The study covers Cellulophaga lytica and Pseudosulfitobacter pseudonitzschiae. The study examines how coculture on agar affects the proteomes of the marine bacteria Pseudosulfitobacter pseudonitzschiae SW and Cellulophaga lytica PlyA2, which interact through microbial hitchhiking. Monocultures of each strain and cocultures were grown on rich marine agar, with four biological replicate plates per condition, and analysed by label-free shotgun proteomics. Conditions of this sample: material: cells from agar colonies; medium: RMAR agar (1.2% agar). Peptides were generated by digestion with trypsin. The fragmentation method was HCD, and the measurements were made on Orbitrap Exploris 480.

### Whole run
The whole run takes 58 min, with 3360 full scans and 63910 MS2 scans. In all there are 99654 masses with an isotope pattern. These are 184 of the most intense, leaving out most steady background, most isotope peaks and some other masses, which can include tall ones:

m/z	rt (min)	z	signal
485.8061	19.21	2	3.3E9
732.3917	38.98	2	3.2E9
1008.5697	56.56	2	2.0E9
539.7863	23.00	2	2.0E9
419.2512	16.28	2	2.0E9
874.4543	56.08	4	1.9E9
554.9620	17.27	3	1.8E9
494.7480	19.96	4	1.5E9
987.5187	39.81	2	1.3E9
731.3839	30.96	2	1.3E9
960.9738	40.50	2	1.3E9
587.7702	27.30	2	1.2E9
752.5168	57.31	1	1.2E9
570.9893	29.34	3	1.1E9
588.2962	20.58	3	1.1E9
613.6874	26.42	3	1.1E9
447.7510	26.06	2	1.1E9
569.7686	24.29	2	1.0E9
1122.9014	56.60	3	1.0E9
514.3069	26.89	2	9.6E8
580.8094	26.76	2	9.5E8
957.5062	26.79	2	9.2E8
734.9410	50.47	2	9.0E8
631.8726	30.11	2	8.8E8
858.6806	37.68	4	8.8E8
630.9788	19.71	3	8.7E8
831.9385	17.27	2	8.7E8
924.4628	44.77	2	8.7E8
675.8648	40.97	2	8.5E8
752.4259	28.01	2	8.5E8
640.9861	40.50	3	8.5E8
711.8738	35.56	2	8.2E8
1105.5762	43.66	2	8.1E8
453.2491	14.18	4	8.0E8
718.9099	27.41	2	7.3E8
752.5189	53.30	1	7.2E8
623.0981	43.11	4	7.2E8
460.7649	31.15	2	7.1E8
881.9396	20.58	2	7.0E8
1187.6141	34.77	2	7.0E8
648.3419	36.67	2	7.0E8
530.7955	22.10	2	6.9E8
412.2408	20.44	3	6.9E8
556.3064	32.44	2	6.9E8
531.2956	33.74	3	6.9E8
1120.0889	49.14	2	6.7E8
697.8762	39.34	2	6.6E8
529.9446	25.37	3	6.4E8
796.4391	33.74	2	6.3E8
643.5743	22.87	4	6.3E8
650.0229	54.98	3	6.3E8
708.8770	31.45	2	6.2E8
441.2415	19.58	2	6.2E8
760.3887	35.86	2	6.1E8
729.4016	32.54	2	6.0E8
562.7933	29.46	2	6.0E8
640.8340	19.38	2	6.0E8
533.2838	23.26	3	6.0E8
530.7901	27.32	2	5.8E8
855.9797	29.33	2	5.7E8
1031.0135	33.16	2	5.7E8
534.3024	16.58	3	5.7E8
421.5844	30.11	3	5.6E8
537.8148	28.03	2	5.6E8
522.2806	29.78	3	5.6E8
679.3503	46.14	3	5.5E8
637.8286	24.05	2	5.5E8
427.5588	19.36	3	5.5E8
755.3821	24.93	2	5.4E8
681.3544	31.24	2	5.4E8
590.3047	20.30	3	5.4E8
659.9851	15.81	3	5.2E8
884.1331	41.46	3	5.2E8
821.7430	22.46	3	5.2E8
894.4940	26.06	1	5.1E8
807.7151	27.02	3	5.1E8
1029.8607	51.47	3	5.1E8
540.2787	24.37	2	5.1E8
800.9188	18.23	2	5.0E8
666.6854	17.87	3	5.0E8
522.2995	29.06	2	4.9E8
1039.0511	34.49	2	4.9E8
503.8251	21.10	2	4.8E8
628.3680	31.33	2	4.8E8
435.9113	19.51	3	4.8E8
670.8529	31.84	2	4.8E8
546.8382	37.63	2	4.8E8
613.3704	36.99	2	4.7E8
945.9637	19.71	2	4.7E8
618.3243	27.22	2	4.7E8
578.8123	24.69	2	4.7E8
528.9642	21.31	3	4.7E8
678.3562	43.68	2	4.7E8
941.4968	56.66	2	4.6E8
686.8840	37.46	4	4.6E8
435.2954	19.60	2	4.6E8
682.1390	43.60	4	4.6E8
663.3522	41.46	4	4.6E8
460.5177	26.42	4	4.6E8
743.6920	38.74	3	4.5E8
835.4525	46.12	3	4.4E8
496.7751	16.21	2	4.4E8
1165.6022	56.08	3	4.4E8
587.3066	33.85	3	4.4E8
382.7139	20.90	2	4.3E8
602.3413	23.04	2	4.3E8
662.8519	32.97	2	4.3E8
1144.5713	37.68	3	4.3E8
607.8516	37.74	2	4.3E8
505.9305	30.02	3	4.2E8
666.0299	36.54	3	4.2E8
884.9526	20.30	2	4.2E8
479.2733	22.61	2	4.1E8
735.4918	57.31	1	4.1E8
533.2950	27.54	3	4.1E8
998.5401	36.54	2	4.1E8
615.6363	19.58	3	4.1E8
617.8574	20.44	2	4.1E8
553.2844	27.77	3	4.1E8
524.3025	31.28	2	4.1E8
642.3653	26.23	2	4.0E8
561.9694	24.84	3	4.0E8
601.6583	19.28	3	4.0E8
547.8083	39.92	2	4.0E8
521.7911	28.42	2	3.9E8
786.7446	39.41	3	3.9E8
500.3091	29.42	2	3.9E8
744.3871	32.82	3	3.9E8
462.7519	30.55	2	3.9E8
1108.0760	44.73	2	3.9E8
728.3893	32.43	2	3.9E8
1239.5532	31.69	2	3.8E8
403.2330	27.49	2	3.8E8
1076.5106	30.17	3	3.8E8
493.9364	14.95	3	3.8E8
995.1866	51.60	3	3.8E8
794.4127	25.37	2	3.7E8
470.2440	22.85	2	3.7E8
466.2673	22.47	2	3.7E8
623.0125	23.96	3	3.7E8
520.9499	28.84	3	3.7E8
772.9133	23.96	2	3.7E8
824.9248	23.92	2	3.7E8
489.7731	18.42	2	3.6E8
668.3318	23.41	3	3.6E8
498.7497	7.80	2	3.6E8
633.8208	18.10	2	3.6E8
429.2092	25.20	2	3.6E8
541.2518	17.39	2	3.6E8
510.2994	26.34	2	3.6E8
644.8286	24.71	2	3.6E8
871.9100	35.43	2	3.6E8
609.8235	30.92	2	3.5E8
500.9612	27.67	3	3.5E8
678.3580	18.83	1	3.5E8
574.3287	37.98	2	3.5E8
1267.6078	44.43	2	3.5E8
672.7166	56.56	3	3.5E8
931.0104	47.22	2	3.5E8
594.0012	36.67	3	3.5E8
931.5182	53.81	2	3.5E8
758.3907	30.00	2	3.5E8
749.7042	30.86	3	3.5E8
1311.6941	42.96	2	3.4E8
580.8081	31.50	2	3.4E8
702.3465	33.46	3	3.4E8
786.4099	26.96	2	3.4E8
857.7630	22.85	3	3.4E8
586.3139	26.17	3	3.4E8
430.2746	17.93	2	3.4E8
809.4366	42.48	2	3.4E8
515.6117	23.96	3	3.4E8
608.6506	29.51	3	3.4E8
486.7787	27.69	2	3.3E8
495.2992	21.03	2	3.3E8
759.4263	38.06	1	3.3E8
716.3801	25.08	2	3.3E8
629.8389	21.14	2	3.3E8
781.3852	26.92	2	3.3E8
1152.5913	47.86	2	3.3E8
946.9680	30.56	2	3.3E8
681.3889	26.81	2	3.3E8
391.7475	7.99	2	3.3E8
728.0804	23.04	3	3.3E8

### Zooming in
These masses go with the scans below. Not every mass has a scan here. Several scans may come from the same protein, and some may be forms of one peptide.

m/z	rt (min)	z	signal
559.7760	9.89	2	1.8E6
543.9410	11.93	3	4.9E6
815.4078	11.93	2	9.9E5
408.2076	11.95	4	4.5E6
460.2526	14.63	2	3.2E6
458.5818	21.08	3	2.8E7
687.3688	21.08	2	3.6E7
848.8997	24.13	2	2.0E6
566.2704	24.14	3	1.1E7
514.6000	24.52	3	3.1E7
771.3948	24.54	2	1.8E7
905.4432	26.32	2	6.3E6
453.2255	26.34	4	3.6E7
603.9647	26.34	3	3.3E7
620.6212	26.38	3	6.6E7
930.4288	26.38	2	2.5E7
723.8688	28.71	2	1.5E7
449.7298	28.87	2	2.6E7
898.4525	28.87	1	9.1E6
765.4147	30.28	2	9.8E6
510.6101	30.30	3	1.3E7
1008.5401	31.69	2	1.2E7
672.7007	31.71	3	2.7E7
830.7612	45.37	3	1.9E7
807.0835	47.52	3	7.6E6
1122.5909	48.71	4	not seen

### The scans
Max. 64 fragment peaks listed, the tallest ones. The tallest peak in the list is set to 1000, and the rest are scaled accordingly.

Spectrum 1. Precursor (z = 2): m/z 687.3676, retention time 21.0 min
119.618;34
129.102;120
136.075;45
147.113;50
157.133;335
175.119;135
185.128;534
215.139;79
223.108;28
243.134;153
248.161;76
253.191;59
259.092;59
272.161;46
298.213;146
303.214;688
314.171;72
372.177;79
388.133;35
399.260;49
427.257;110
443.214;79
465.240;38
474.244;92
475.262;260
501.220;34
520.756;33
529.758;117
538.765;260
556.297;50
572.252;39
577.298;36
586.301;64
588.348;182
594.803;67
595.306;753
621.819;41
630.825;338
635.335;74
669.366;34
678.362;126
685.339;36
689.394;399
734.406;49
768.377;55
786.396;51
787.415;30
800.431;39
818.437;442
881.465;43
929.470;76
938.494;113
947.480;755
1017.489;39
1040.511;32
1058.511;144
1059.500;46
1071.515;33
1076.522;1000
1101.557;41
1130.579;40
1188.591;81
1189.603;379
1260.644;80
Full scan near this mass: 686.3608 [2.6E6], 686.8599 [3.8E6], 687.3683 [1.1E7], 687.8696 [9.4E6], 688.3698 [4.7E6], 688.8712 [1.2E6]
Proposed peptides:
#1 LAIEEETLGDKR, probability 99%
Source protein: Uncharacterized protein (Celly_1348, F0RHD4)
Identified fragments:
  175.119 y1+
  303.214 y2+
  475.262 y4+
  588.348 y5+
  689.394 y6+
  818.437 y7+
  947.480 y8+
  474.244 y8++
  1076.522 y9+
  538.765 y9++
  1189.603 y10+
  595.306 y10++
  1260.644 y11+
  630.825 y11++
  185.128 b2+
  298.213 b3+
  427.257 b4+
  556.297 b5+
  685.339 b6+
  1071.515 b10+
  800.431 y7-H2O+
  929.470 y8-H2O+
  465.240 y8-H2O++
  1058.511 y9-H2O+
  1059.500 y9-NH3+
  529.758 y9-H2O++
  586.301 y10-H2O++
  621.819 y11-H2O++
  768.377 b7-H2O+
  881.465 b8-H2O+
  157.133 a2+
  399.260 a4+
  678.362 precursor-H2O++
  215.139 int(TL)
  243.134 int(IE)
  259.092 int(EE)
  272.161 int(TLG)
  314.171 int(AIE)
  372.177 int(IEE)
  388.133 int(EEE)
  443.214 int(AIEE)
  501.220 int(IEEE)

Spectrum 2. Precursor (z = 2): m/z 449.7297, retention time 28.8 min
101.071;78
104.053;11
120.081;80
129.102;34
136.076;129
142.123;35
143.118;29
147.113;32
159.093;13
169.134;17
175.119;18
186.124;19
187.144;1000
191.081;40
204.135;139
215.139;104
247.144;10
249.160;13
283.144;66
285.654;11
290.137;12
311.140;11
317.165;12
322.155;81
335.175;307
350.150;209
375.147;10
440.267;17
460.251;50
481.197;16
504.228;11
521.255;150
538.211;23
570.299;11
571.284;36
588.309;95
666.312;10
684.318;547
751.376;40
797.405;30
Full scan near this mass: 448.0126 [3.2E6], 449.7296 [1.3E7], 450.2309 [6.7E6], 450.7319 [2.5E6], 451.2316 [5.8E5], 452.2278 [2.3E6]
Proposed peptides:
#1 TIYWMGK, probability 99%
Source protein: Uncharacterized protein (Celly_1348, F0RHD4)
Identified fragments:
  147.113 y1+
  204.135 y2+
  335.175 y3+
  521.255 y4+
  684.318 y5+
  797.405 y6+
  215.139 b2+
  129.102 y1-H2O+
  186.124 y2-H2O+
  317.165 y3-H2O+
  504.228 y4-NH3+
  187.144 a2+
  322.155 int(YW-CO)
  350.150 int(YW)
  375.147 int(WMG)
  538.211 int(YWMG)
  104.053 imm(M)
  136.076 imm(Y)
  159.093 imm(W)

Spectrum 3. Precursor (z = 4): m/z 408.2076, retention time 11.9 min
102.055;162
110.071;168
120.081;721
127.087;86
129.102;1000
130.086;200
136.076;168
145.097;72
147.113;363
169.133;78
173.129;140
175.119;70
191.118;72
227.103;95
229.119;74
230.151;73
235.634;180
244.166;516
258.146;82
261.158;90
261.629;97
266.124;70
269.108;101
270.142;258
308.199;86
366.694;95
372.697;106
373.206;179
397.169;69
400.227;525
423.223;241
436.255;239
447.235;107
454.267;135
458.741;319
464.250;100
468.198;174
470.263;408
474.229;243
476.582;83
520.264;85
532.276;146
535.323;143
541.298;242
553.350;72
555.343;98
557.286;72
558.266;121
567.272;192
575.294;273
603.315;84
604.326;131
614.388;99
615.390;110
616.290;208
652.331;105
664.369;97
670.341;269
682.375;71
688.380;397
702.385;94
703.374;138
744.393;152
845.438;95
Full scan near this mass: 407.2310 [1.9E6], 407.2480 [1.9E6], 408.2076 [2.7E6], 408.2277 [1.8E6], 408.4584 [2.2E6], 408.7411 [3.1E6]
Proposed peptides:
#1 AMHQVFATKENPEK, probability 99%
Source protein: Uncharacterized protein (Celly_1348, F0RHD4)
Identified fragments:
  147.113 y1+
  373.206 y3+
  616.290 y5+
  744.393 y6+
  372.697 y6++
  845.438 y7+
  423.223 y7++
  458.741 y8++
  532.276 y9++
  476.582 y12+++
  520.264 y13+++
  468.198 b4+
  567.272 b5+
  129.102 y1-H2O+
  130.086 y1-NH3+
  258.146 y2-H2O+
  397.169 int(MHQ)
  102.055 imm(E)
  110.071 imm(H)
  120.081 imm(F)
Looks chimeric with: EKPVVEAPEPK/3 at m/z 408.23, with y2+ 244.166, b4+ 454.267, y4+ 470.263, y5+ 541.298, y6+ 670.341, b6+ 682.375

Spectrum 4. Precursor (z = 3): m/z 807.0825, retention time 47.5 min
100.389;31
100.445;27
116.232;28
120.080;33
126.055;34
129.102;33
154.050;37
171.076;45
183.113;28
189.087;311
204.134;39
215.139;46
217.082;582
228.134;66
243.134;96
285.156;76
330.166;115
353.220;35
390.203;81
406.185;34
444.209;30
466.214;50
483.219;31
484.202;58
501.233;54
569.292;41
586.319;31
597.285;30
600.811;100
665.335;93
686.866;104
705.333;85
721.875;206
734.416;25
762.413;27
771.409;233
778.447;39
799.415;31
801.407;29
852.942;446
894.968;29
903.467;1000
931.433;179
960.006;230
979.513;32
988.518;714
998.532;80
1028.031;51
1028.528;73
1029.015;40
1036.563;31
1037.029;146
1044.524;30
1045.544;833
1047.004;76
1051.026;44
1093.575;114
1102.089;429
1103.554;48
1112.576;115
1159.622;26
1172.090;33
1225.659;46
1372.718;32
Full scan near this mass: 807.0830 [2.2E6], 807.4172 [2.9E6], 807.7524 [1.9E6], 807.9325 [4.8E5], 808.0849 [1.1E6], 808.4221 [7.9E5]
Proposed peptides:
#1 SELNGLTYVLERLPEGIEQCR, probability 90%
Source protein: Uncharacterized protein (Celly_1348, F0RHD4)
Identified fragments:
  406.185 y3+
  705.333 y6+
  931.433 y8+
  466.214 y8++
  1044.524 y9+
  600.811 y10++
  665.335 y11++
  721.875 y12++
  771.409 y13++
  852.942 y14++
  903.467 y15++
  960.006 y16++
  988.518 y17++
  1045.544 y18++
  1102.089 y19++
  217.082 b2+
  330.166 b3+
  444.209 b4+
  501.233 b5+
  979.513 y17-H2O++
  1037.029 y18-NH3++
  1093.575 y19-NH3++
  483.219 b5-H2O+
  484.202 b5-NH3+
  597.285 b6-NH3+
  998.532 b18-H2O++
  189.087 a2+
  801.407 precursor-NH3+++
  215.139 int(LT)
  228.134 int(LN)
  243.134 int(EL)
  285.156 int(LNG)

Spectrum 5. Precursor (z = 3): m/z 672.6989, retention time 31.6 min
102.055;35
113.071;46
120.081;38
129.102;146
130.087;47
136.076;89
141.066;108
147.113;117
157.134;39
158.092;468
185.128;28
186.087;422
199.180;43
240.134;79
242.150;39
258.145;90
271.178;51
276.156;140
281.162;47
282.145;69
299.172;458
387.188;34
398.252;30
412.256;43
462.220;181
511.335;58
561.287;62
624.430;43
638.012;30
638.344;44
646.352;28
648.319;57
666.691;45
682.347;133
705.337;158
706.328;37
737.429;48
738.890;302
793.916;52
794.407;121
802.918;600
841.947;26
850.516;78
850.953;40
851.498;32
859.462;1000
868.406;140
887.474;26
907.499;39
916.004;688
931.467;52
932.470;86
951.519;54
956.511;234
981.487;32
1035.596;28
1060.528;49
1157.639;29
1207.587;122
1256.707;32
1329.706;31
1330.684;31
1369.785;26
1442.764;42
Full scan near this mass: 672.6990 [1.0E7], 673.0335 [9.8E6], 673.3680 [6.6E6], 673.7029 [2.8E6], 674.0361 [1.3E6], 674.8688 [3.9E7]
Proposed peptides:
#1 NALLQLRPEIYGSVGEEK, probability 99%
Source protein: Uncharacterized protein (Celly_1348, F0RHD4)
Identified fragments:
  147.113 y1+
  276.156 y2+
  462.220 y4+
  561.287 y5+
  648.319 y6+
  705.337 y7+
  868.406 y8+
  981.487 y9+
  1207.587 y11+
  682.347 y12++
  738.890 y13++
  802.918 y14++
  859.462 y15++
  916.004 y16++
  951.519 y17++
  186.087 b2+
  299.172 b3+
  412.256 b4+
  1035.596 b9+
  129.102 y1-H2O+
  130.087 y1-NH3+
  258.145 y2-H2O+
  387.188 y3-H2O+
  793.916 y14-H2O++
  794.407 y14-NH3++
  850.953 y15-NH3++
  281.162 b3-H2O+
  282.145 b3-NH3+
  158.092 a2+
  271.178 a3+
  666.691 precursor-H2O+++
  157.134 int(AL-CO)
  185.128 int(AL)
  242.150 int(LQ)
  398.252 int(QLR)
  511.335 int(LQLR)
  102.055 imm(E)
  136.076 imm(Y)

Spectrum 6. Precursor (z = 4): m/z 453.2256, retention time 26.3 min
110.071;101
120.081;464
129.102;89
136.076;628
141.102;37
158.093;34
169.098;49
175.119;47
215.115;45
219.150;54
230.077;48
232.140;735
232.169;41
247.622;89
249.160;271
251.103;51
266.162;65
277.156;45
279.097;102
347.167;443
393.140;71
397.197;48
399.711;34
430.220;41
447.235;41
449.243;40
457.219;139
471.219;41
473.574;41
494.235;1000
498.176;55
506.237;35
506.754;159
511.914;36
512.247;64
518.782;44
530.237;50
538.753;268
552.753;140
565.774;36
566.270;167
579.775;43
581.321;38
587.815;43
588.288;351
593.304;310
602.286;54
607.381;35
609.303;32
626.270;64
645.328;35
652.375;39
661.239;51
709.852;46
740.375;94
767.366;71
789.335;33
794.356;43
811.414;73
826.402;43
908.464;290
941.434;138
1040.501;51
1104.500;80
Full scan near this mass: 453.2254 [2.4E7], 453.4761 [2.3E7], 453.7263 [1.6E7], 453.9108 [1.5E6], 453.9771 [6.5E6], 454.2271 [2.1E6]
Proposed peptides:
#1 IYDNMHKPAFVFDGR, probability 99%
Source protein: UDP-glucose 6-dehydrogenase (Celly_1354, F0RHE0)
Identified fragments:
  175.119 y1+
  232.140 y2+
  347.167 y3+
  494.235 y4+
  247.622 y4++
  593.304 y5+
  740.375 y6+
  811.414 y7+
  908.464 y8+
  518.782 y9++
  709.852 y12++
  473.574 y12+++
  767.366 y13++
  511.914 y13+++
  566.270 y14+++
  277.156 b2+
  158.093 y1-NH3+
  215.115 y2-NH3+
  397.197 y7-H2O++
  249.160 a2+
  141.102 int(PA-CO)
  169.098 int(PA)
  230.077 int(DN)
  251.103 int(YD-CO)
  266.162 int(HK)
  279.097 int(YD)
  393.140 int(YDN)
  498.176 int(DNMH)
  110.071 imm(H)
  120.081 imm(F)
  136.076 imm(Y)
  512.247 y13+++ iso1

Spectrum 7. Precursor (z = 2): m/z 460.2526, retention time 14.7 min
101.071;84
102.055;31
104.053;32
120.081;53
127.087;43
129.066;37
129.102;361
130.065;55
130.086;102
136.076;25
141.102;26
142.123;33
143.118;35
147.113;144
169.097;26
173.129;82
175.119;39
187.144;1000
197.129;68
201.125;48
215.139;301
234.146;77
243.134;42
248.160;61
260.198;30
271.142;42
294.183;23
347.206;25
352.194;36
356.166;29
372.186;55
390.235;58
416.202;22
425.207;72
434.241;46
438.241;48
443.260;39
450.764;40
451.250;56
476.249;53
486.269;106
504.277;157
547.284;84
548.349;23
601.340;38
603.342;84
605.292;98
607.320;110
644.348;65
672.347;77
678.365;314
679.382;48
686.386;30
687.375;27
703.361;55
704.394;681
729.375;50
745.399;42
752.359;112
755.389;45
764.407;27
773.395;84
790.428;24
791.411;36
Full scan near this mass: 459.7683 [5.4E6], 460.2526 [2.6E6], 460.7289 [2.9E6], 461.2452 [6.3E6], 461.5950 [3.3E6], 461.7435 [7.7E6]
Proposed peptides:
#1 TIRDWTK, probability 98%
Source protein: Uncharacterized protein (Celly_1348, F0RHD4)
Identified fragments:
  147.113 y1+
  248.160 y2+
  434.241 y3+
  215.139 b2+
  486.269 b4+
  672.347 b5+
  773.395 b6+
  129.102 y1-H2O+
  130.086 y1-NH3+
  197.129 b2-H2O+
  755.389 b6-H2O+
  187.144 a2+
  644.348 a5+
  745.399 a6+
  451.250 precursor-H2O++
Looks chimeric with: TITVNGVSK/2 at m/z 459.77, with y2+ 234.146, y4+ 390.235, y5+ 504.277, y6+ 603.342, y7+ 704.394

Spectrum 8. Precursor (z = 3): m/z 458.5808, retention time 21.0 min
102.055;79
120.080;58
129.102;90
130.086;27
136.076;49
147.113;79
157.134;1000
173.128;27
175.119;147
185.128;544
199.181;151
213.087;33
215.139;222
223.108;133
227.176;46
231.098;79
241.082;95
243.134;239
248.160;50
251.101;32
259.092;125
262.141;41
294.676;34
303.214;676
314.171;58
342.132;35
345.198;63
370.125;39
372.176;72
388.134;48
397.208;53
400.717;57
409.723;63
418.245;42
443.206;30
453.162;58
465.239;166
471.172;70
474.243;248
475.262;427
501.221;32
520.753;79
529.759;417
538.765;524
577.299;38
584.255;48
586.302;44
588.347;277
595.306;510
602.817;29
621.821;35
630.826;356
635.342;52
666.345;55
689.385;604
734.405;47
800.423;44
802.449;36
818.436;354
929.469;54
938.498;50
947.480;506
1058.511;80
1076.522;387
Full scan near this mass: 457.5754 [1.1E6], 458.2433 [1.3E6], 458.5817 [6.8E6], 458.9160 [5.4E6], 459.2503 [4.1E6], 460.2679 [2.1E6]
The same neutral mass as scan 1, in a different charge state and at about the same time. The peaks in common include that scan's y5+, y7+, y8+, y8++, y9+, y9++, y10++ and y11++.
Proposed peptides:
#1 LAIEEETLGDKR, probability 99%
Source protein: Uncharacterized protein (Celly_1348, F0RHD4)
Identified fragments:
  175.119 y1+
  303.214 y2+
  418.245 y3+
  475.262 y4+
  588.347 y5+
  294.676 y5++
  345.198 y6++
  818.436 y7+
  409.723 y7++
  947.480 y8+
  474.243 y8++
  1076.522 y9+
  538.765 y9++
  595.306 y10++
  397.208 y10+++
  630.826 y11++
  185.128 b2+
  800.423 y7-H2O+
  400.717 y7-H2O++
  929.469 y8-H2O+
  465.239 y8-H2O++
  1058.511 y9-H2O+
  529.759 y9-H2O++
  586.302 y10-H2O++
  621.821 y11-H2O++
  157.134 a2+
  213.087 int(ET-H2O)
  215.139 int(TL)
  231.098 int(ET)
  241.082 int(EE-H2O)
  243.134 int(IE)
  259.092 int(EE)
  314.171 int(AIE)
  370.125 int(EEE-H2O)
  372.176 int(IEE)
  388.134 int(EEE)
  501.221 int(IEEE)
  102.055 imm(E)

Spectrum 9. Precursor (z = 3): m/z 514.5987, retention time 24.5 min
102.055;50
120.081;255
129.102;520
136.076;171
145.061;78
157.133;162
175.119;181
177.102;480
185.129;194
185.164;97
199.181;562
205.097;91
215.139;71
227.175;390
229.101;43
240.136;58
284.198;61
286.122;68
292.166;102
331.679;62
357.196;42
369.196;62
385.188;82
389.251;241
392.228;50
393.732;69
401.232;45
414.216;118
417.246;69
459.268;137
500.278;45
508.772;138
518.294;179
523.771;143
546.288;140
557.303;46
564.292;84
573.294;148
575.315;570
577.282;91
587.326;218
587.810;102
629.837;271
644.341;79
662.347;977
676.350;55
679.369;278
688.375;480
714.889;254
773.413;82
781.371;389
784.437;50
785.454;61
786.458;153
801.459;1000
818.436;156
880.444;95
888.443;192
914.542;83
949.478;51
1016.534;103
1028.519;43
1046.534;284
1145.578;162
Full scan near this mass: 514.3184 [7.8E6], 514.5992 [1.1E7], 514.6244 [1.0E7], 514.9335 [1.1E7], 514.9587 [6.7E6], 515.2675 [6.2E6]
Proposed peptides:
#1 GFYKPMGVSGETLR, probability 99%
Source protein: Uncharacterized protein (Celly_1348, F0RHD4)
Identified fragments:
  175.119 y1+
  389.251 y3+
  518.294 y4+
  575.315 y5+
  662.347 y6+
  331.679 y6++
  818.436 y8+
  949.478 y9+
  1046.534 y10+
  523.771 y10++
  587.810 y11++
  205.097 b2+
  781.371 b7+
  880.444 b8+
  500.278 y4-H2O+
  557.303 y5-H2O+
  644.341 y6-H2O+
  1028.519 y10-H2O+
  177.102 a2+
  145.061 int(SG)
  215.139 int(TL)
  229.101 int(PM)
  286.122 int(PMG)
  292.166 int(YK)
  357.196 int(KPM)
  385.188 int(PMGV)
  414.216 int(KPMG)
  102.055 imm(E)
  120.081 imm(F)
  136.076 imm(Y)
Looks chimeric with: IAVIEKDNIELER/3 at m/z 514.62, with b2+ 185.129, b3+ 284.198, y3+ 417.246, y4+ 546.288, y6+ 773.413, y7+ 888.443, y8+ 1016.534, y9+ 1145.578

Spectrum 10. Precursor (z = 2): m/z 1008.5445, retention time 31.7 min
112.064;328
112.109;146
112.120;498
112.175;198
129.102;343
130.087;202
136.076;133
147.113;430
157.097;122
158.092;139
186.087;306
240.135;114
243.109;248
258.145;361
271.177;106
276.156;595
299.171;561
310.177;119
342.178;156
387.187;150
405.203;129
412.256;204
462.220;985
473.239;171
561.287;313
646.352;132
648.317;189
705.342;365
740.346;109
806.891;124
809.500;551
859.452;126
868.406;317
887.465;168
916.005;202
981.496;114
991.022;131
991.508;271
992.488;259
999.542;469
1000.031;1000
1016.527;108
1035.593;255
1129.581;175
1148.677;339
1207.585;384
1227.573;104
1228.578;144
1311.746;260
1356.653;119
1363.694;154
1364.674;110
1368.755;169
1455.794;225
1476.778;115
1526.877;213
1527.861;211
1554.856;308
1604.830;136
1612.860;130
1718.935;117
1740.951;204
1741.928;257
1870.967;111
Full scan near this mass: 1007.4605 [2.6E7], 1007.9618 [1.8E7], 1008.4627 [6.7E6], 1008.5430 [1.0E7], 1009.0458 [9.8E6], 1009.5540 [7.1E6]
The same neutral mass as scan 5, at another charge and at about the same time. Shared peaks include that scan's y5+, y6+, y7+, y8+, y9+, y11+, y15++ and y16++.
Proposed peptides:
#1 NALLQLRPEIYGSVGEEK, probability 99%
Source protein: Uncharacterized protein (Celly_1348, F0RHD4)
Identified fragments:
  147.113 y1+
  276.156 y2+
  405.203 y3+
  462.220 y4+
  561.287 y5+
  648.317 y6+
  705.342 y7+
  868.406 y8+
  981.496 y9+
  1207.585 y11+
  1363.694 y12+
  1476.778 y13+
  1604.830 y14+
  859.452 y15++
  916.005 y16++
  186.087 b2+
  299.171 b3+
  412.256 b4+
  809.500 b7+
  1035.593 b9+
  1148.677 b10+
  1311.746 b11+
  1368.755 b12+
  1455.794 b13+
  1554.856 b14+
  1740.951 b16+
  129.102 y1-H2O+
  130.087 y1-NH3+
  258.145 y2-H2O+
  387.187 y3-H2O+
  158.092 a2+
  271.177 a3+
  1526.877 a14+
  999.542 precursor-H2O++
  1000.031 precursor-NH3++
  157.097 int(VG)
  136.076 imm(Y)

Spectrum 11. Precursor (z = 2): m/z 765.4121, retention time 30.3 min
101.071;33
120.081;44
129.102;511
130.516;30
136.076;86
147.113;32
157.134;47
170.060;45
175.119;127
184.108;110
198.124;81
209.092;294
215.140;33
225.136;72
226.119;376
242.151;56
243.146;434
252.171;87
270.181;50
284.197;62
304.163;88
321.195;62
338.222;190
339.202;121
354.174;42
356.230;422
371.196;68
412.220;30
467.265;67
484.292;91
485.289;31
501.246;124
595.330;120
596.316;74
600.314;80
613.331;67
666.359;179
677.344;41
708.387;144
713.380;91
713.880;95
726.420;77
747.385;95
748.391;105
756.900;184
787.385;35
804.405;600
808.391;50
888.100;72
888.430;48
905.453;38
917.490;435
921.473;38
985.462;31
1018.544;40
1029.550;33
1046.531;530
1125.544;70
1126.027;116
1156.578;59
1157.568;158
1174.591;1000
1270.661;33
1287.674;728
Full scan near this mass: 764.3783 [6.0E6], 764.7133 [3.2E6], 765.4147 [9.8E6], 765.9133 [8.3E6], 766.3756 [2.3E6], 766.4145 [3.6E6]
Proposed peptides:
#1 NKLQEIGFVYYR, probability 99%
Source protein: UDP-glucose 6-dehydrogenase (Celly_1354, F0RHE0)
Identified fragments:
  175.119 y1+
  501.246 y3+
  600.314 y4+
  747.385 y5+
  804.405 y6+
  917.490 y7+
  1046.531 y8+
  1174.591 y9+
  1287.674 y10+
  708.387 y11++
  243.146 b2+
  356.230 b3+
  484.292 b4+
  613.331 b5+
  726.420 b6+
  787.385 y6-NH3+
  1156.578 y9-H2O+
  1157.568 y9-NH3+
  225.136 b2-H2O+
  226.119 b2-NH3+
  338.222 b3-H2O+
  339.202 b3-NH3+
  467.265 b4-NH3+
  756.900 precursor-NH3++
  242.151 int(LQ)
  371.196 int(LQE)
  101.071 imm(Q)
  120.081 imm(F)
  136.076 imm(Y)

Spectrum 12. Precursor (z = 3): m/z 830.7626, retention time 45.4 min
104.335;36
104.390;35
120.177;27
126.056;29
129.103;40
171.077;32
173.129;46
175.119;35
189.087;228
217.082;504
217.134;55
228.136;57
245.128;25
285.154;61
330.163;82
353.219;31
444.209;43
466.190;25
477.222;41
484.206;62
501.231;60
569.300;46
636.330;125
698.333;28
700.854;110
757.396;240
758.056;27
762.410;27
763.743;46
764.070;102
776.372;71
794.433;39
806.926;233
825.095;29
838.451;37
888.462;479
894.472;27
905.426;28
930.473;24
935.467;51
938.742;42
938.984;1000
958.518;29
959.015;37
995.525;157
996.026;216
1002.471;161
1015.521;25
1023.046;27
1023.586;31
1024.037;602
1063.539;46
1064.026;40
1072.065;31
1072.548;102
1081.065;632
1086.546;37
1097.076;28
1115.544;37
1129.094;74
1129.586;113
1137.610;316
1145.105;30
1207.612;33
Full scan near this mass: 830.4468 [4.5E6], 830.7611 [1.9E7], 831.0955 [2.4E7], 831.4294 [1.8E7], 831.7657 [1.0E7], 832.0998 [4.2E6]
Compared with scan 4, the neutral mass is about 71.04 Da heavier. Shared peaks include scan 4's b2+, b3+, b4+ and b5+. Shifted by that mass, divided by the ion's charge: scan 4's y3+ to 477.222, y6+ to 776.372, y8+ to 1002.471, y9+ to 1115.544, y10++ to 636.330.
Proposed peptides:
#1 SELNGLTYVLERLPEGIEQC[+71.0371]R, probability 90%
Source protein: Uncharacterized protein (Celly_1348, F0RHD4)
Identified fragments:
  175.119 y1+
  477.222 y3+
  776.372 y6+
  905.426 y7+
  1002.471 y8+
  1115.544 y9+
  636.330 y10++
  700.854 y11++
  757.396 y12++
  806.926 y13++
  888.462 y14++
  938.984 y15++
  995.525 y16++
  1024.037 y17++
  1081.065 y18++
  1137.610 y19++
  217.082 b2+
  330.163 b3+
  444.209 b4+
  501.231 b5+
  930.473 y15-NH3++
  1015.521 y17-NH3++
  1072.065 y18-H2O++
  1129.094 y19-NH3++
  484.206 b5-NH3+
  698.333 b7-NH3+
  189.087 a2+
  825.095 precursor-NH3+++
  228.136 int(LN)
  285.154 int(LNG)
  996.026 y16++ iso1
  1129.586 y19-NH3++ iso1

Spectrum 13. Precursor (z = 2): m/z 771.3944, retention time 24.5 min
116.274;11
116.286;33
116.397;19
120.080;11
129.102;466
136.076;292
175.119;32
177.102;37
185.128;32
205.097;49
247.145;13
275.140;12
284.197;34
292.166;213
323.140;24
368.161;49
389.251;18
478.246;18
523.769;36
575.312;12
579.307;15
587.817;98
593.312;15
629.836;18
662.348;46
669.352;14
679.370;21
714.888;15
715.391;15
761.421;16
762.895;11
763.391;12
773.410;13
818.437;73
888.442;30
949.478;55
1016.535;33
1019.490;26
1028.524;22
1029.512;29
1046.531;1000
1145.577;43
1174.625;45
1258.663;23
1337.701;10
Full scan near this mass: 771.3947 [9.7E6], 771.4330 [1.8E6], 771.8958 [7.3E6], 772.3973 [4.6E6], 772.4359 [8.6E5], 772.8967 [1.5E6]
Same neutral mass as scan 9, in a different charge state and at about the same time. The peaks in common include scan 9's y3+, y5+, y6+, y8+, y9+, y10+, y10++ and y11++.
Proposed peptides:
#1 GFYKPMGVSGETLR, probability 99%
Source protein: Uncharacterized protein (Celly_1348, F0RHD4)
Identified fragments:
  175.119 y1+
  389.251 y3+
  575.312 y5+
  662.348 y6+
  761.421 y7+
  818.437 y8+
  949.478 y9+
  1046.531 y10+
  523.769 y10++
  1174.625 y11+
  587.817 y11++
  1337.701 y12+
  669.352 y12++
  205.097 b2+
  368.161 b3+
  593.312 b5+
  1028.524 y10-H2O+
  1029.512 y10-NH3+
  579.307 y11-NH3++
  478.246 b4-H2O+
  177.102 a2+
  292.166 int(YK)
  120.080 imm(F)
  136.076 imm(Y)
Looks chimeric with: IAVIEKDNIELER/2 at m/z 771.43, with b2+ 185.128, b3+ 284.197, y6+ 773.410, y7+ 888.442, y8+ 1016.535, y9+ 1145.577, y10+ 1258.663

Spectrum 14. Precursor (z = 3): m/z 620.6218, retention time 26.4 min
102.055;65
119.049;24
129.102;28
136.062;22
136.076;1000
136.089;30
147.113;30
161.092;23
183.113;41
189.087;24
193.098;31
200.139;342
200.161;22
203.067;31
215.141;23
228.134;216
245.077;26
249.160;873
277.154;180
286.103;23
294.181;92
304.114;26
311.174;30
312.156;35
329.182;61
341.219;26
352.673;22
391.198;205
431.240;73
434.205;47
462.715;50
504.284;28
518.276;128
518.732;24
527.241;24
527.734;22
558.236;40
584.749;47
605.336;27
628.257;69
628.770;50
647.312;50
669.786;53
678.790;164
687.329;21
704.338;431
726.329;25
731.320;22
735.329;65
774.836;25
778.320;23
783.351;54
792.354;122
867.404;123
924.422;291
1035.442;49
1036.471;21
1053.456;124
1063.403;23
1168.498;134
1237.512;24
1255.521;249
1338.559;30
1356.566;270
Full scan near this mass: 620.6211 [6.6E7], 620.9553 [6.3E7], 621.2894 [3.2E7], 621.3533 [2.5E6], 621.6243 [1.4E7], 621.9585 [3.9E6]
Proposed peptides:
#1 YINLTSDEGYGESHFK, probability 99%
Source protein: Uncharacterized protein (Celly_1348, F0RHD4)
Identified fragments:
  147.113 y1+
  294.181 y2+
  431.240 y3+
  518.276 y4+
  647.312 y5+
  704.338 y6+
  352.673 y6++
  867.404 y7+
  434.205 y7++
  924.422 y8+
  462.715 y8++
  1053.456 y9+
  527.241 y9++
  1168.498 y10+
  584.749 y10++
  1255.521 y11+
  628.257 y11++
  1356.566 y12+
  678.790 y12++
  735.329 y13++
  792.354 y14++
  277.154 b2+
  391.198 b3+
  504.284 b4+
  605.336 b5+
  129.102 y1-H2O+
  1035.442 y9-H2O+
  518.732 y9-NH3++
  1237.512 y11-H2O+
  1338.559 y12-H2O+
  669.786 y12-H2O++
  726.329 y13-H2O++
  783.351 y14-H2O++
  774.836 b14-H2O++
  249.160 a2+
  161.092 int(TS-CO)
  189.087 int(TS)
  200.139 int(IN-CO)
  203.067 int(SD)
  215.141 int(LT)
  228.134 int(IN)
  245.077 int(DE)
  286.103 int(TSD-H2O)
  304.114 int(TSD)
  311.174 int(NLT-H2O)
  329.182 int(NLT)
  341.219 int(INL)
  102.055 imm(E)
  136.076 imm(Y)

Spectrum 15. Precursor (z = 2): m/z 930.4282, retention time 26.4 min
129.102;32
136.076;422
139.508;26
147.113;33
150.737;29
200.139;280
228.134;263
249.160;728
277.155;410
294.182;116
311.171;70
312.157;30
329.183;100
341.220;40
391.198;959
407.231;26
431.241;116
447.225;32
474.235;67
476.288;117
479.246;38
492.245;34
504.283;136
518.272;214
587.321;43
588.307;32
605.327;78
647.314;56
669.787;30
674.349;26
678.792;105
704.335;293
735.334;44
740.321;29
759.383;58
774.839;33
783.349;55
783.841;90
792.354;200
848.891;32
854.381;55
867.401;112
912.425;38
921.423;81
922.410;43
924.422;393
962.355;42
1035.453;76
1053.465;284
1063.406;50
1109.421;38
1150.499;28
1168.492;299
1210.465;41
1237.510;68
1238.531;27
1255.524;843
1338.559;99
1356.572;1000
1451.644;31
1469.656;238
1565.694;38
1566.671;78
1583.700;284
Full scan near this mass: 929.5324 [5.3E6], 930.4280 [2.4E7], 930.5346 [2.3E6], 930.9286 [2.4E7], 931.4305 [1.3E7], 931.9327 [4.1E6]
The same neutral mass as scan 14, in a different charge state and at about the same time. Recurring here: that scan's y8+, y9+, y10+, y11+, y12+, y12++, y13++ and y14++.
Proposed peptides:
#1 YINLTSDEGYGESHFK, probability 99%
Source protein: Uncharacterized protein (Celly_1348, F0RHD4)
Identified fragments:
  147.113 y1+
  294.182 y2+
  431.241 y3+
  518.272 y4+
  647.314 y5+
  704.335 y6+
  867.401 y7+
  924.422 y8+
  1053.465 y9+
  1168.492 y10+
  1255.524 y11+
  1356.572 y12+
  678.792 y12++
  1469.656 y13+
  735.334 y13++
  1583.700 y14+
  792.354 y14++
  848.891 y15++
  277.155 b2+
  391.198 b3+
  504.283 b4+
  605.327 b5+
  1566.671 b14+
  783.841 b14++
  129.102 y1-H2O+
  1035.453 y9-H2O+
  1237.510 y11-H2O+
  1338.559 y12-H2O+
  669.787 y12-H2O++
  1451.644 y13-H2O+
  1565.694 y14-H2O+
  783.349 y14-H2O++
  587.321 b5-H2O+
  588.307 b5-NH3+
  674.349 b6-H2O+
  774.839 b14-H2O++
  249.160 a2+
  476.288 a4+
  921.423 precursor-H2O++
  200.139 int(IN-CO)
  228.134 int(IN)
  311.171 int(NLT-H2O)
  329.183 int(NLT)
  341.220 int(INL)
  136.076 imm(Y)

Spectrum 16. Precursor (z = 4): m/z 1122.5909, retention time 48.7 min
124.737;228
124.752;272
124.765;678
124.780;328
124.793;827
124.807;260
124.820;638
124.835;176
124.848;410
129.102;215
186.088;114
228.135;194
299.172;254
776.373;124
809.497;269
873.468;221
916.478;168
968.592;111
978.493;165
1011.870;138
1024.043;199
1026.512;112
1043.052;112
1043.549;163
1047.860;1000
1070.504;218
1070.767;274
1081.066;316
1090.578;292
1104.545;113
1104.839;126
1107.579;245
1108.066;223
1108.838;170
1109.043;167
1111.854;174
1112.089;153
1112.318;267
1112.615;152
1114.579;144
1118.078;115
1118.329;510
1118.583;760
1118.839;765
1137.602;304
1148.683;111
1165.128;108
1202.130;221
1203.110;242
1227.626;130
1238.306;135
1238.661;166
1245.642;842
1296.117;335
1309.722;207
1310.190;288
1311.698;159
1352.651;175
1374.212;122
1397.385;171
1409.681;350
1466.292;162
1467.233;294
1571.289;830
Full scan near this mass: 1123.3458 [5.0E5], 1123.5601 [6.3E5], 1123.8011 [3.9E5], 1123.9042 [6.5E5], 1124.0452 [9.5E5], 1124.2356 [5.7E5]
Compared with scan 12, the neutral mass is about 1997.07 Da heavier. Shared peaks include that scan's y6+, y17++, y18++ and y19++.
Proposed peptides:
#1 NALLQLRPEIYGSVGEEKSELNGLTYVLERLPEGIEQC[+71.0371]R, probability 90%
Source protein: Uncharacterized protein (Celly_1348, F0RHD4)
Identified fragments:
  776.373 y6+
  1024.043 y17++
  1081.066 y18++
  1137.602 y19++
  1202.130 y20++
  1245.642 y21++
  873.468 y22+++
  1374.212 y23++
  916.478 y23+++
  1467.233 y25++
  978.493 y25+++
  186.088 b2+
  299.172 b3+
  809.497 b7+
  1148.683 b10+
  1043.052 b19++
  1107.579 b20++
  1118.078 precursor-H2O++++
  1118.329 precursor-NH3++++
  1043.549 b19++ iso1
  1118.583 precursor-NH3++++ iso1
  1118.839 precursor-NH3++++ iso2

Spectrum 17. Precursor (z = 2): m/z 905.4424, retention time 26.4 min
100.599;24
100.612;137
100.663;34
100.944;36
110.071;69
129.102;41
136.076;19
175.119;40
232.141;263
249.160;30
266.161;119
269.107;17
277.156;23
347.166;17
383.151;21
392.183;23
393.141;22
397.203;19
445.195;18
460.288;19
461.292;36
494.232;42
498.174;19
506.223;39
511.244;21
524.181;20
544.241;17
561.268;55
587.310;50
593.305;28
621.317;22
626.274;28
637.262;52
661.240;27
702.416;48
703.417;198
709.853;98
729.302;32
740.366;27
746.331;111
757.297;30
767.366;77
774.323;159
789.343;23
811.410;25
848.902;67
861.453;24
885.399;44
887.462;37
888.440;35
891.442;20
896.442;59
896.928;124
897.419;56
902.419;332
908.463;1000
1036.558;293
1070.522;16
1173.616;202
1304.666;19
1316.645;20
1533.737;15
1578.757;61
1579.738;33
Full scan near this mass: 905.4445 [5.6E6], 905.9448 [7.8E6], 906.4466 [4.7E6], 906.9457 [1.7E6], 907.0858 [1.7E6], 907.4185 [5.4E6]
Same neutral mass as scan 6, in a different charge state and at about the same time. Shared peaks include that scan's y3+, y4+, y5+, y6+, y7+, y8+, y12++ and y13++.
Proposed peptides:
#1 IYDNMHKPAFVFDGR, probability 99%
Source protein: UDP-glucose 6-dehydrogenase (Celly_1354, F0RHE0)
Identified fragments:
  175.119 y1+
  232.141 y2+
  347.166 y3+
  494.232 y4+
  593.305 y5+
  740.366 y6+
  811.410 y7+
  908.463 y8+
  1036.558 y9+
  1173.616 y10+
  587.310 y10++
  1304.666 y11+
  709.853 y12++
  1533.737 y13+
  767.366 y13++
  848.902 y14++
  277.156 b2+
  392.183 b3+
  506.223 b4+
  637.262 b5+
  774.323 b6+
  902.419 b7+
  1070.522 b9+
  1316.645 b11+
  1578.757 b13+
  397.203 y7-H2O++
  891.442 y8-NH3+
  757.297 b6-NH3+
  885.399 b7-NH3+
  249.160 a2+
  746.331 a6+
  896.442 precursor-H2O++
  896.928 precursor-NH3++
  266.161 int(HK)
  269.107 int(MH)
  383.151 int(NMH)
  393.141 int(YDN)
  498.174 int(DNMH)
  511.244 int(NMHK)
  524.181 int(YDNM)
  110.071 imm(H)
  136.076 imm(Y)

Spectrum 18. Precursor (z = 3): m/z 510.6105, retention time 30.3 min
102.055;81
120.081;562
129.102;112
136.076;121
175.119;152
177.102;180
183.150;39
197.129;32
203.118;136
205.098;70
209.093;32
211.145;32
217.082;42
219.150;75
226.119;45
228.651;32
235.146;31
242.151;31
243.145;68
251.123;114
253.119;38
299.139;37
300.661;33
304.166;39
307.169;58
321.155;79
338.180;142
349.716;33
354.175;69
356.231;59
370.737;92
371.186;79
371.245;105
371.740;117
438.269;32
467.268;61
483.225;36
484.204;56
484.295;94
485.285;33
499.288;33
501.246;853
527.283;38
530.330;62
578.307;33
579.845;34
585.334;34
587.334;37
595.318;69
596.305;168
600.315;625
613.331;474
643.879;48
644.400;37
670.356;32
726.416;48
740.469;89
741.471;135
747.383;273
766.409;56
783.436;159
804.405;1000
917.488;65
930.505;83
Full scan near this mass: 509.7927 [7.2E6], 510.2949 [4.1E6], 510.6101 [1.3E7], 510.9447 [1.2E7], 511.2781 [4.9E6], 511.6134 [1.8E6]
Same neutral mass as scan 11, at another charge and at about the same time. Recurring here: that scan's b5+, b6+, y1+, y3+, y4+, y5+, y6+ and y7+.
Proposed peptides:
#1 NKLQEIGFVYYR, probability 99%
Source protein: UDP-glucose 6-dehydrogenase (Celly_1354, F0RHE0)
Identified fragments:
  175.119 y1+
  338.180 y2+
  501.246 y3+
  600.315 y4+
  300.661 y4++
  747.383 y5+
  804.405 y6+
  917.488 y7+
  243.145 b2+
  356.231 b3+
  613.331 b5+
  307.169 b5++
  726.416 b6+
  783.436 b7+
  930.505 b8+
  321.155 y2-NH3+
  226.119 b2-NH3+
  595.318 b5-H2O+
  596.305 b5-NH3+
  766.409 b7-NH3+
  585.334 a5+
  177.102 int(GF-CO)
  205.098 int(GF)
  242.151 int(LQ)
  304.166 int(GFV)
  499.288 int(KLQE)
  102.055 imm(E)
  120.081 imm(F)
  136.076 imm(Y)

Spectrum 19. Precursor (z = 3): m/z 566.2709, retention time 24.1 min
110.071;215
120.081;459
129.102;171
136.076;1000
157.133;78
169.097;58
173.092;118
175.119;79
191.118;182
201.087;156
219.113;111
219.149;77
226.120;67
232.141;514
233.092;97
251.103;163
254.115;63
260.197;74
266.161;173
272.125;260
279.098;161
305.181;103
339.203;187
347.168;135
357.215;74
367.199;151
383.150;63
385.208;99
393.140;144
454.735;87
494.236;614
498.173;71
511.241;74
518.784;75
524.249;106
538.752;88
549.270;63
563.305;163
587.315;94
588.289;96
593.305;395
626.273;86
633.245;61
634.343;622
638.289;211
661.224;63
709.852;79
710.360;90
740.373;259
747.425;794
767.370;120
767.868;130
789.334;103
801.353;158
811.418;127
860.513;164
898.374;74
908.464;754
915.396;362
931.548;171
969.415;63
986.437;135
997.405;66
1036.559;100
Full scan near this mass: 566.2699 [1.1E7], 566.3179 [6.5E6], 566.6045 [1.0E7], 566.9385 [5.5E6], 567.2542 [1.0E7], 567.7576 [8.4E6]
Compared with scan 17, this peptide measures about 113.08 Da lighter. Shared peaks include that scan's y5+, y6+, y7+, y8+, y9+, y10++, y12++ and y13++. Moved by the same mass: that scan's b3+ to 279.098 (b2+ here), b4+ to 393.140 (b3+ here), b7+ to 789.334 (b6+ here).
Proposed peptides:
#1 YDNMHKPAFVFDGR, probability 99%
Source protein: UDP-glucose 6-dehydrogenase (Celly_1354, F0RHE0)
Identified fragments:
  175.119 y1+
  232.141 y2+
  347.168 y3+
  494.236 y4+
  593.305 y5+
  740.373 y6+
  811.418 y7+
  908.464 y8+
  454.735 y8++
  1036.559 y9+
  518.784 y9++
  587.315 y10++
  709.852 y12++
  767.370 y13++
  279.098 b2+
  393.140 b3+
  789.334 b6+
  251.103 a2+
  169.097 int(PA)
  191.118 int(AF-CO)
  219.113 int(AF)
  266.161 int(HK)
  383.150 int(NMH)
  110.071 imm(H)
  120.081 imm(F)
  136.076 imm(Y)
  710.360 y12++ iso1
  767.868 y13++ iso1

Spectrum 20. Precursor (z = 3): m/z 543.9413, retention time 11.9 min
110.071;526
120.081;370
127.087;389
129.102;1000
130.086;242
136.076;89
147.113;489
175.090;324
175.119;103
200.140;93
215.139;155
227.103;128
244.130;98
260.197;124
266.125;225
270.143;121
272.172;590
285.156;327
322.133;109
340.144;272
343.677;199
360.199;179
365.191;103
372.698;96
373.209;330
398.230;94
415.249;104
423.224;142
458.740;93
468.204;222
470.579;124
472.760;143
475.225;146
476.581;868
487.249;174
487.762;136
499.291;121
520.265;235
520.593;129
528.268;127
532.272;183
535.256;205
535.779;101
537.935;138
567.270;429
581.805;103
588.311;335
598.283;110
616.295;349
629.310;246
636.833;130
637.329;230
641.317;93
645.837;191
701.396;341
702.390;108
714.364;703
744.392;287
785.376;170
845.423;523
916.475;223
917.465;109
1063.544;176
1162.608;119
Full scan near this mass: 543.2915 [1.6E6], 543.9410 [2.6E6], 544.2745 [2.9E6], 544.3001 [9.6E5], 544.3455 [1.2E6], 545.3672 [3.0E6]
Same neutral mass as scan 3, in a different charge state and at about the same time. The peaks in common include scan 3's y6+, y6++, y7+, y7++, y8++, y9++, y12+++ and y13+++.
Proposed peptides:
#1 AMHQVFATKENPEK, probability 99%
Source protein: Uncharacterized protein (Celly_1348, F0RHD4)
Identified fragments:
  147.113 y1+
  373.209 y3+
  487.249 y4+
  244.130 y4++
  616.295 y5+
  744.392 y6+
  372.698 y6++
  845.423 y7+
  423.224 y7++
  916.475 y8+
  458.740 y8++
  1063.544 y9+
  532.272 y9++
  1162.608 y10+
  581.805 y10++
  645.837 y11++
  714.364 y12++
  476.581 y12+++
  520.265 y13+++
  340.144 b3+
  468.204 b4+
  567.270 b5+
  785.376 b7+
  629.310 b11++
  129.102 y1-H2O+
  130.086 y1-NH3+
  598.283 y5-H2O+
  636.833 y11-H2O++
  637.329 y11-NH3++
  322.133 b3-H2O+
  175.090 a2+
  537.935 precursor-H2O+++
  227.103 int(PE)
  266.125 int(HQ)
  365.191 int(HQV)
  110.071 imm(H)
  120.081 imm(F)

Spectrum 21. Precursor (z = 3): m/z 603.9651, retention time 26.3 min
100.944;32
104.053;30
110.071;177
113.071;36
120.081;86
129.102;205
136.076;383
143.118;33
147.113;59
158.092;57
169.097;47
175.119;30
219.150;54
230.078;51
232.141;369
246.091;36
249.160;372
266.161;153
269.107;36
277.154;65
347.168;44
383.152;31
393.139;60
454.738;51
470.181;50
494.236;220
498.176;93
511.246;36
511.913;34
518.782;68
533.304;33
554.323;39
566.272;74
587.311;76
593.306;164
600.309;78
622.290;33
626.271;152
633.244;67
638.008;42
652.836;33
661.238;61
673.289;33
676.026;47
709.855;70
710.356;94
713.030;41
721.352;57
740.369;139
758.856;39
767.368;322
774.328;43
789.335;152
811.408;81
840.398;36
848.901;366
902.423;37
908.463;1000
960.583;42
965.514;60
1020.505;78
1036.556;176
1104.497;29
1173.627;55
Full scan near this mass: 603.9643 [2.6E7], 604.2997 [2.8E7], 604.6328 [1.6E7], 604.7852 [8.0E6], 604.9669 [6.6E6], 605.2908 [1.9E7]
Same neutral mass as scan 6, at another charge and at about the same time. Shared peaks include that scan's y6+, y7+, y8+, y9++, y12++, y13++, y13+++ and y14+++.
Proposed peptides:
#1 IYDNMHKPAFVFDGR, probability 99%
Source protein: UDP-glucose 6-dehydrogenase (Celly_1354, F0RHE0)
Identified fragments:
  175.119 y1+
  232.141 y2+
  347.168 y3+
  494.236 y4+
  593.306 y5+
  740.369 y6+
  811.408 y7+
  908.463 y8+
  454.738 y8++
  1036.556 y9+
  518.782 y9++
  1173.627 y10+
  587.311 y10++
  652.836 y11++
  709.855 y12++
  767.368 y13++
  511.913 y13+++
  848.901 y14++
  566.272 y14+++
  277.154 b2+
  774.328 b6+
  902.423 b7+
  158.092 y1-NH3+
  758.856 y13-NH3++
  840.398 y14-NH3++
  249.160 a2+
  169.097 int(PA)
  230.078 int(DN)
  246.091 int(NM)
  266.161 int(HK)
  269.107 int(MH)
  383.152 int(NMH)
  393.139 int(YDN)
  498.176 int(DNMH)
  511.246 int(NMHK)
  104.053 imm(M)
  110.071 imm(H)
  120.081 imm(F)
  136.076 imm(Y)
  710.356 y12++ iso1

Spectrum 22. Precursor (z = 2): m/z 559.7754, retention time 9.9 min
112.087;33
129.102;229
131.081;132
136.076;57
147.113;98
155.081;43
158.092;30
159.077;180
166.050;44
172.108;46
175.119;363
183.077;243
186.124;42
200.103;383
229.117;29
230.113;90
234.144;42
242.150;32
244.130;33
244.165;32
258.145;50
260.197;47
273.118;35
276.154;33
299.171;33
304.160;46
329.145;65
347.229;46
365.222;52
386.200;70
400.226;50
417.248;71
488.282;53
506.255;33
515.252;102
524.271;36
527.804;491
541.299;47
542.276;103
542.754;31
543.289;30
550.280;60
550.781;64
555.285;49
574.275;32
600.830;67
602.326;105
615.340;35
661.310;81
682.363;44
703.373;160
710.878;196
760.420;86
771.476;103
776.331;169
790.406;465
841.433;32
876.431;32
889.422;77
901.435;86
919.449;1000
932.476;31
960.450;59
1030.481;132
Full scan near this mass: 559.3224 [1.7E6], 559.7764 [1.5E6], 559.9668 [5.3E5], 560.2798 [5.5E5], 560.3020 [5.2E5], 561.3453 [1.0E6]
Proposed peptides:
#1 AQESTNAIER, probability 99%
Source protein: Uncharacterized protein (Celly_1348, F0RHD4)
Identified fragments:
  175.119 y1+
  304.160 y2+
  417.248 y3+
  488.282 y4+
  602.326 y5+
  703.373 y6+
  790.406 y7+
  919.449 y8+
  200.103 b2+
  329.145 b3+
  158.092 y1-NH3+
  901.435 y8-H2O+
  1030.481 y9-NH3+
  515.252 y9-H2O++
  183.077 b2-NH3+
  172.108 a2+
  299.171 int(NAI)
  112.087 imm(R-NH3)

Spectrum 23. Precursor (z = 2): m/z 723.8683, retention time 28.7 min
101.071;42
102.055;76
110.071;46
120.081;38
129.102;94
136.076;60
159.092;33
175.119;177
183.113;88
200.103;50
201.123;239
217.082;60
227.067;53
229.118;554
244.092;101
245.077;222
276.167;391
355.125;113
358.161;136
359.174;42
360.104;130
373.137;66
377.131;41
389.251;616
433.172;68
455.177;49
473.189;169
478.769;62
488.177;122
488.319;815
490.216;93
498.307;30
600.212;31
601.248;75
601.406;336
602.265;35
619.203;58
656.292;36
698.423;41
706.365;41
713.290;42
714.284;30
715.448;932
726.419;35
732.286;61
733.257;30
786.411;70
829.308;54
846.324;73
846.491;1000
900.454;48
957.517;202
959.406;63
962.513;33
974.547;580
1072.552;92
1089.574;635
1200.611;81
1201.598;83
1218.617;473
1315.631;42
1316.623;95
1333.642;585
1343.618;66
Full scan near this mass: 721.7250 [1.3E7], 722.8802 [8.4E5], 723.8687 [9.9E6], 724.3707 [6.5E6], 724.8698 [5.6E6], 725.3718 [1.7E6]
Proposed peptides:
#1 IDEDQMNIVITR, probability 99%
Source protein: Uncharacterized protein (Celly_1348, F0RHD4)
Identified fragments:
  175.119 y1+
  276.167 y2+
  389.251 y3+
  488.319 y4+
  601.406 y5+
  715.448 y6+
  846.491 y7+
  974.547 y8+
  1089.574 y9+
  1218.617 y10+
  1333.642 y11+
  229.118 b2+
  358.161 b3+
  473.189 b4+
  601.248 b5+
  732.286 b6+
  846.324 b7+
  959.406 b8+
  698.423 y6-NH3+
  957.517 y8-NH3+
  478.769 y8-H2O++
  1072.552 y9-NH3+
  1200.611 y10-H2O+
  1201.598 y10-NH3+
  1315.631 y11-H2O+
  1316.623 y11-NH3+
  455.177 b4-H2O+
  714.284 b6-H2O+
  829.308 b7-NH3+
  201.123 a2+
  217.082 int(DE-CO)
  227.067 int(DE-H2O)
  244.092 int(DQ)
  245.077 int(DE)
  355.125 int(EDQ-H2O)
  359.174 int(MNI)
  360.104 int(DED)
  373.137 int(EDQ)
  101.071 imm(Q)
  102.055 imm(E)

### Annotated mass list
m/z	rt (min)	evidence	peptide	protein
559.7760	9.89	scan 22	AQESTNAIER	Uncharacterized protein (F0RHD4)
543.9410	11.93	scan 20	AMHQVFATKENPEK	Uncharacterized protein (F0RHD4)
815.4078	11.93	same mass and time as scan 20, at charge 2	AMHQVFATKENPEK	Uncharacterized protein (F0RHD4)
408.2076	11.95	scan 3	AMHQVFATKENPEK	Uncharacterized protein (F0RHD4)
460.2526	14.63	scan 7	TIRDWTK	Uncharacterized protein (F0RHD4)
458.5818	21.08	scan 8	LAIEEETLGDKR	Uncharacterized protein (F0RHD4)
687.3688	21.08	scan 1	LAIEEETLGDKR	Uncharacterized protein (F0RHD4)
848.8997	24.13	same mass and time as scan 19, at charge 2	YDNMHKPAFVFDGR	UDP-glucose 6-dehydrogenase (F0RHE0)
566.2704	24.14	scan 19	YDNMHKPAFVFDGR	UDP-glucose 6-dehydrogenase (F0RHE0)
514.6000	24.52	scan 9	GFYKPMGVSGETLR	Uncharacterized protein (F0RHD4)
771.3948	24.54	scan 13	GFYKPMGVSGETLR	Uncharacterized protein (F0RHD4)
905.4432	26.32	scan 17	IYDNMHKPAFVFDGR	UDP-glucose 6-dehydrogenase (F0RHE0)
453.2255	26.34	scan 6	IYDNMHKPAFVFDGR	UDP-glucose 6-dehydrogenase (F0RHE0)
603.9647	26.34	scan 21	IYDNMHKPAFVFDGR	UDP-glucose 6-dehydrogenase (F0RHE0)
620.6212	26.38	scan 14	YINLTSDEGYGESHFK	Uncharacterized protein (F0RHD4)
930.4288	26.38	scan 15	YINLTSDEGYGESHFK	Uncharacterized protein (F0RHD4)
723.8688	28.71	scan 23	IDEDQMNIVITR	Uncharacterized protein (F0RHD4)
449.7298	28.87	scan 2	TIYWMGK	Uncharacterized protein (F0RHD4)
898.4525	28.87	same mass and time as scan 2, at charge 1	TIYWMGK	Uncharacterized protein (F0RHD4)
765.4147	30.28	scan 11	NKLQEIGFVYYR	UDP-glucose 6-dehydrogenase (F0RHE0)
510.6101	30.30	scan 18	NKLQEIGFVYYR	UDP-glucose 6-dehydrogenase (F0RHE0)
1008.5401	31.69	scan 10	NALLQLRPEIYGSVGEEK	Uncharacterized protein (F0RHD4)
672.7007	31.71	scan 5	NALLQLRPEIYGSVGEEK	Uncharacterized protein (F0RHD4)
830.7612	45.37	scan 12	SELNGLTYVLERLPEGIEQC[+71.0371]R	Uncharacterized protein (F0RHD4)
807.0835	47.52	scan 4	SELNGLTYVLERLPEGIEQCR	Uncharacterized protein (F0RHD4)
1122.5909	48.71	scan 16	NALLQLRPEIYGSVGEEKSELNGLTYVLERLPEGIEQC[+71.0371]R	Uncharacterized protein (F0RHD4)

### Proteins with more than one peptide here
- Scans 1, 2, 3, 4, 5, 7, 8, 9, 10, 12, 13, 14, 15, 16, 20, 22 and 23: 11 peptides of Uncharacterized protein (Celly_1348, F0RHD4). These scans cover residues 10-19, 31-99, 113-124, 158-164, 199-212 and 216-234 of its 561 residues.
- Scans 6, 11, 17, 18, 19 and 21: 3 peptides of UDP-glucose 6-dehydrogenase (Celly_1354, F0RHE0). These scans cover residues 429-443 and 449-460 of its 466 residues.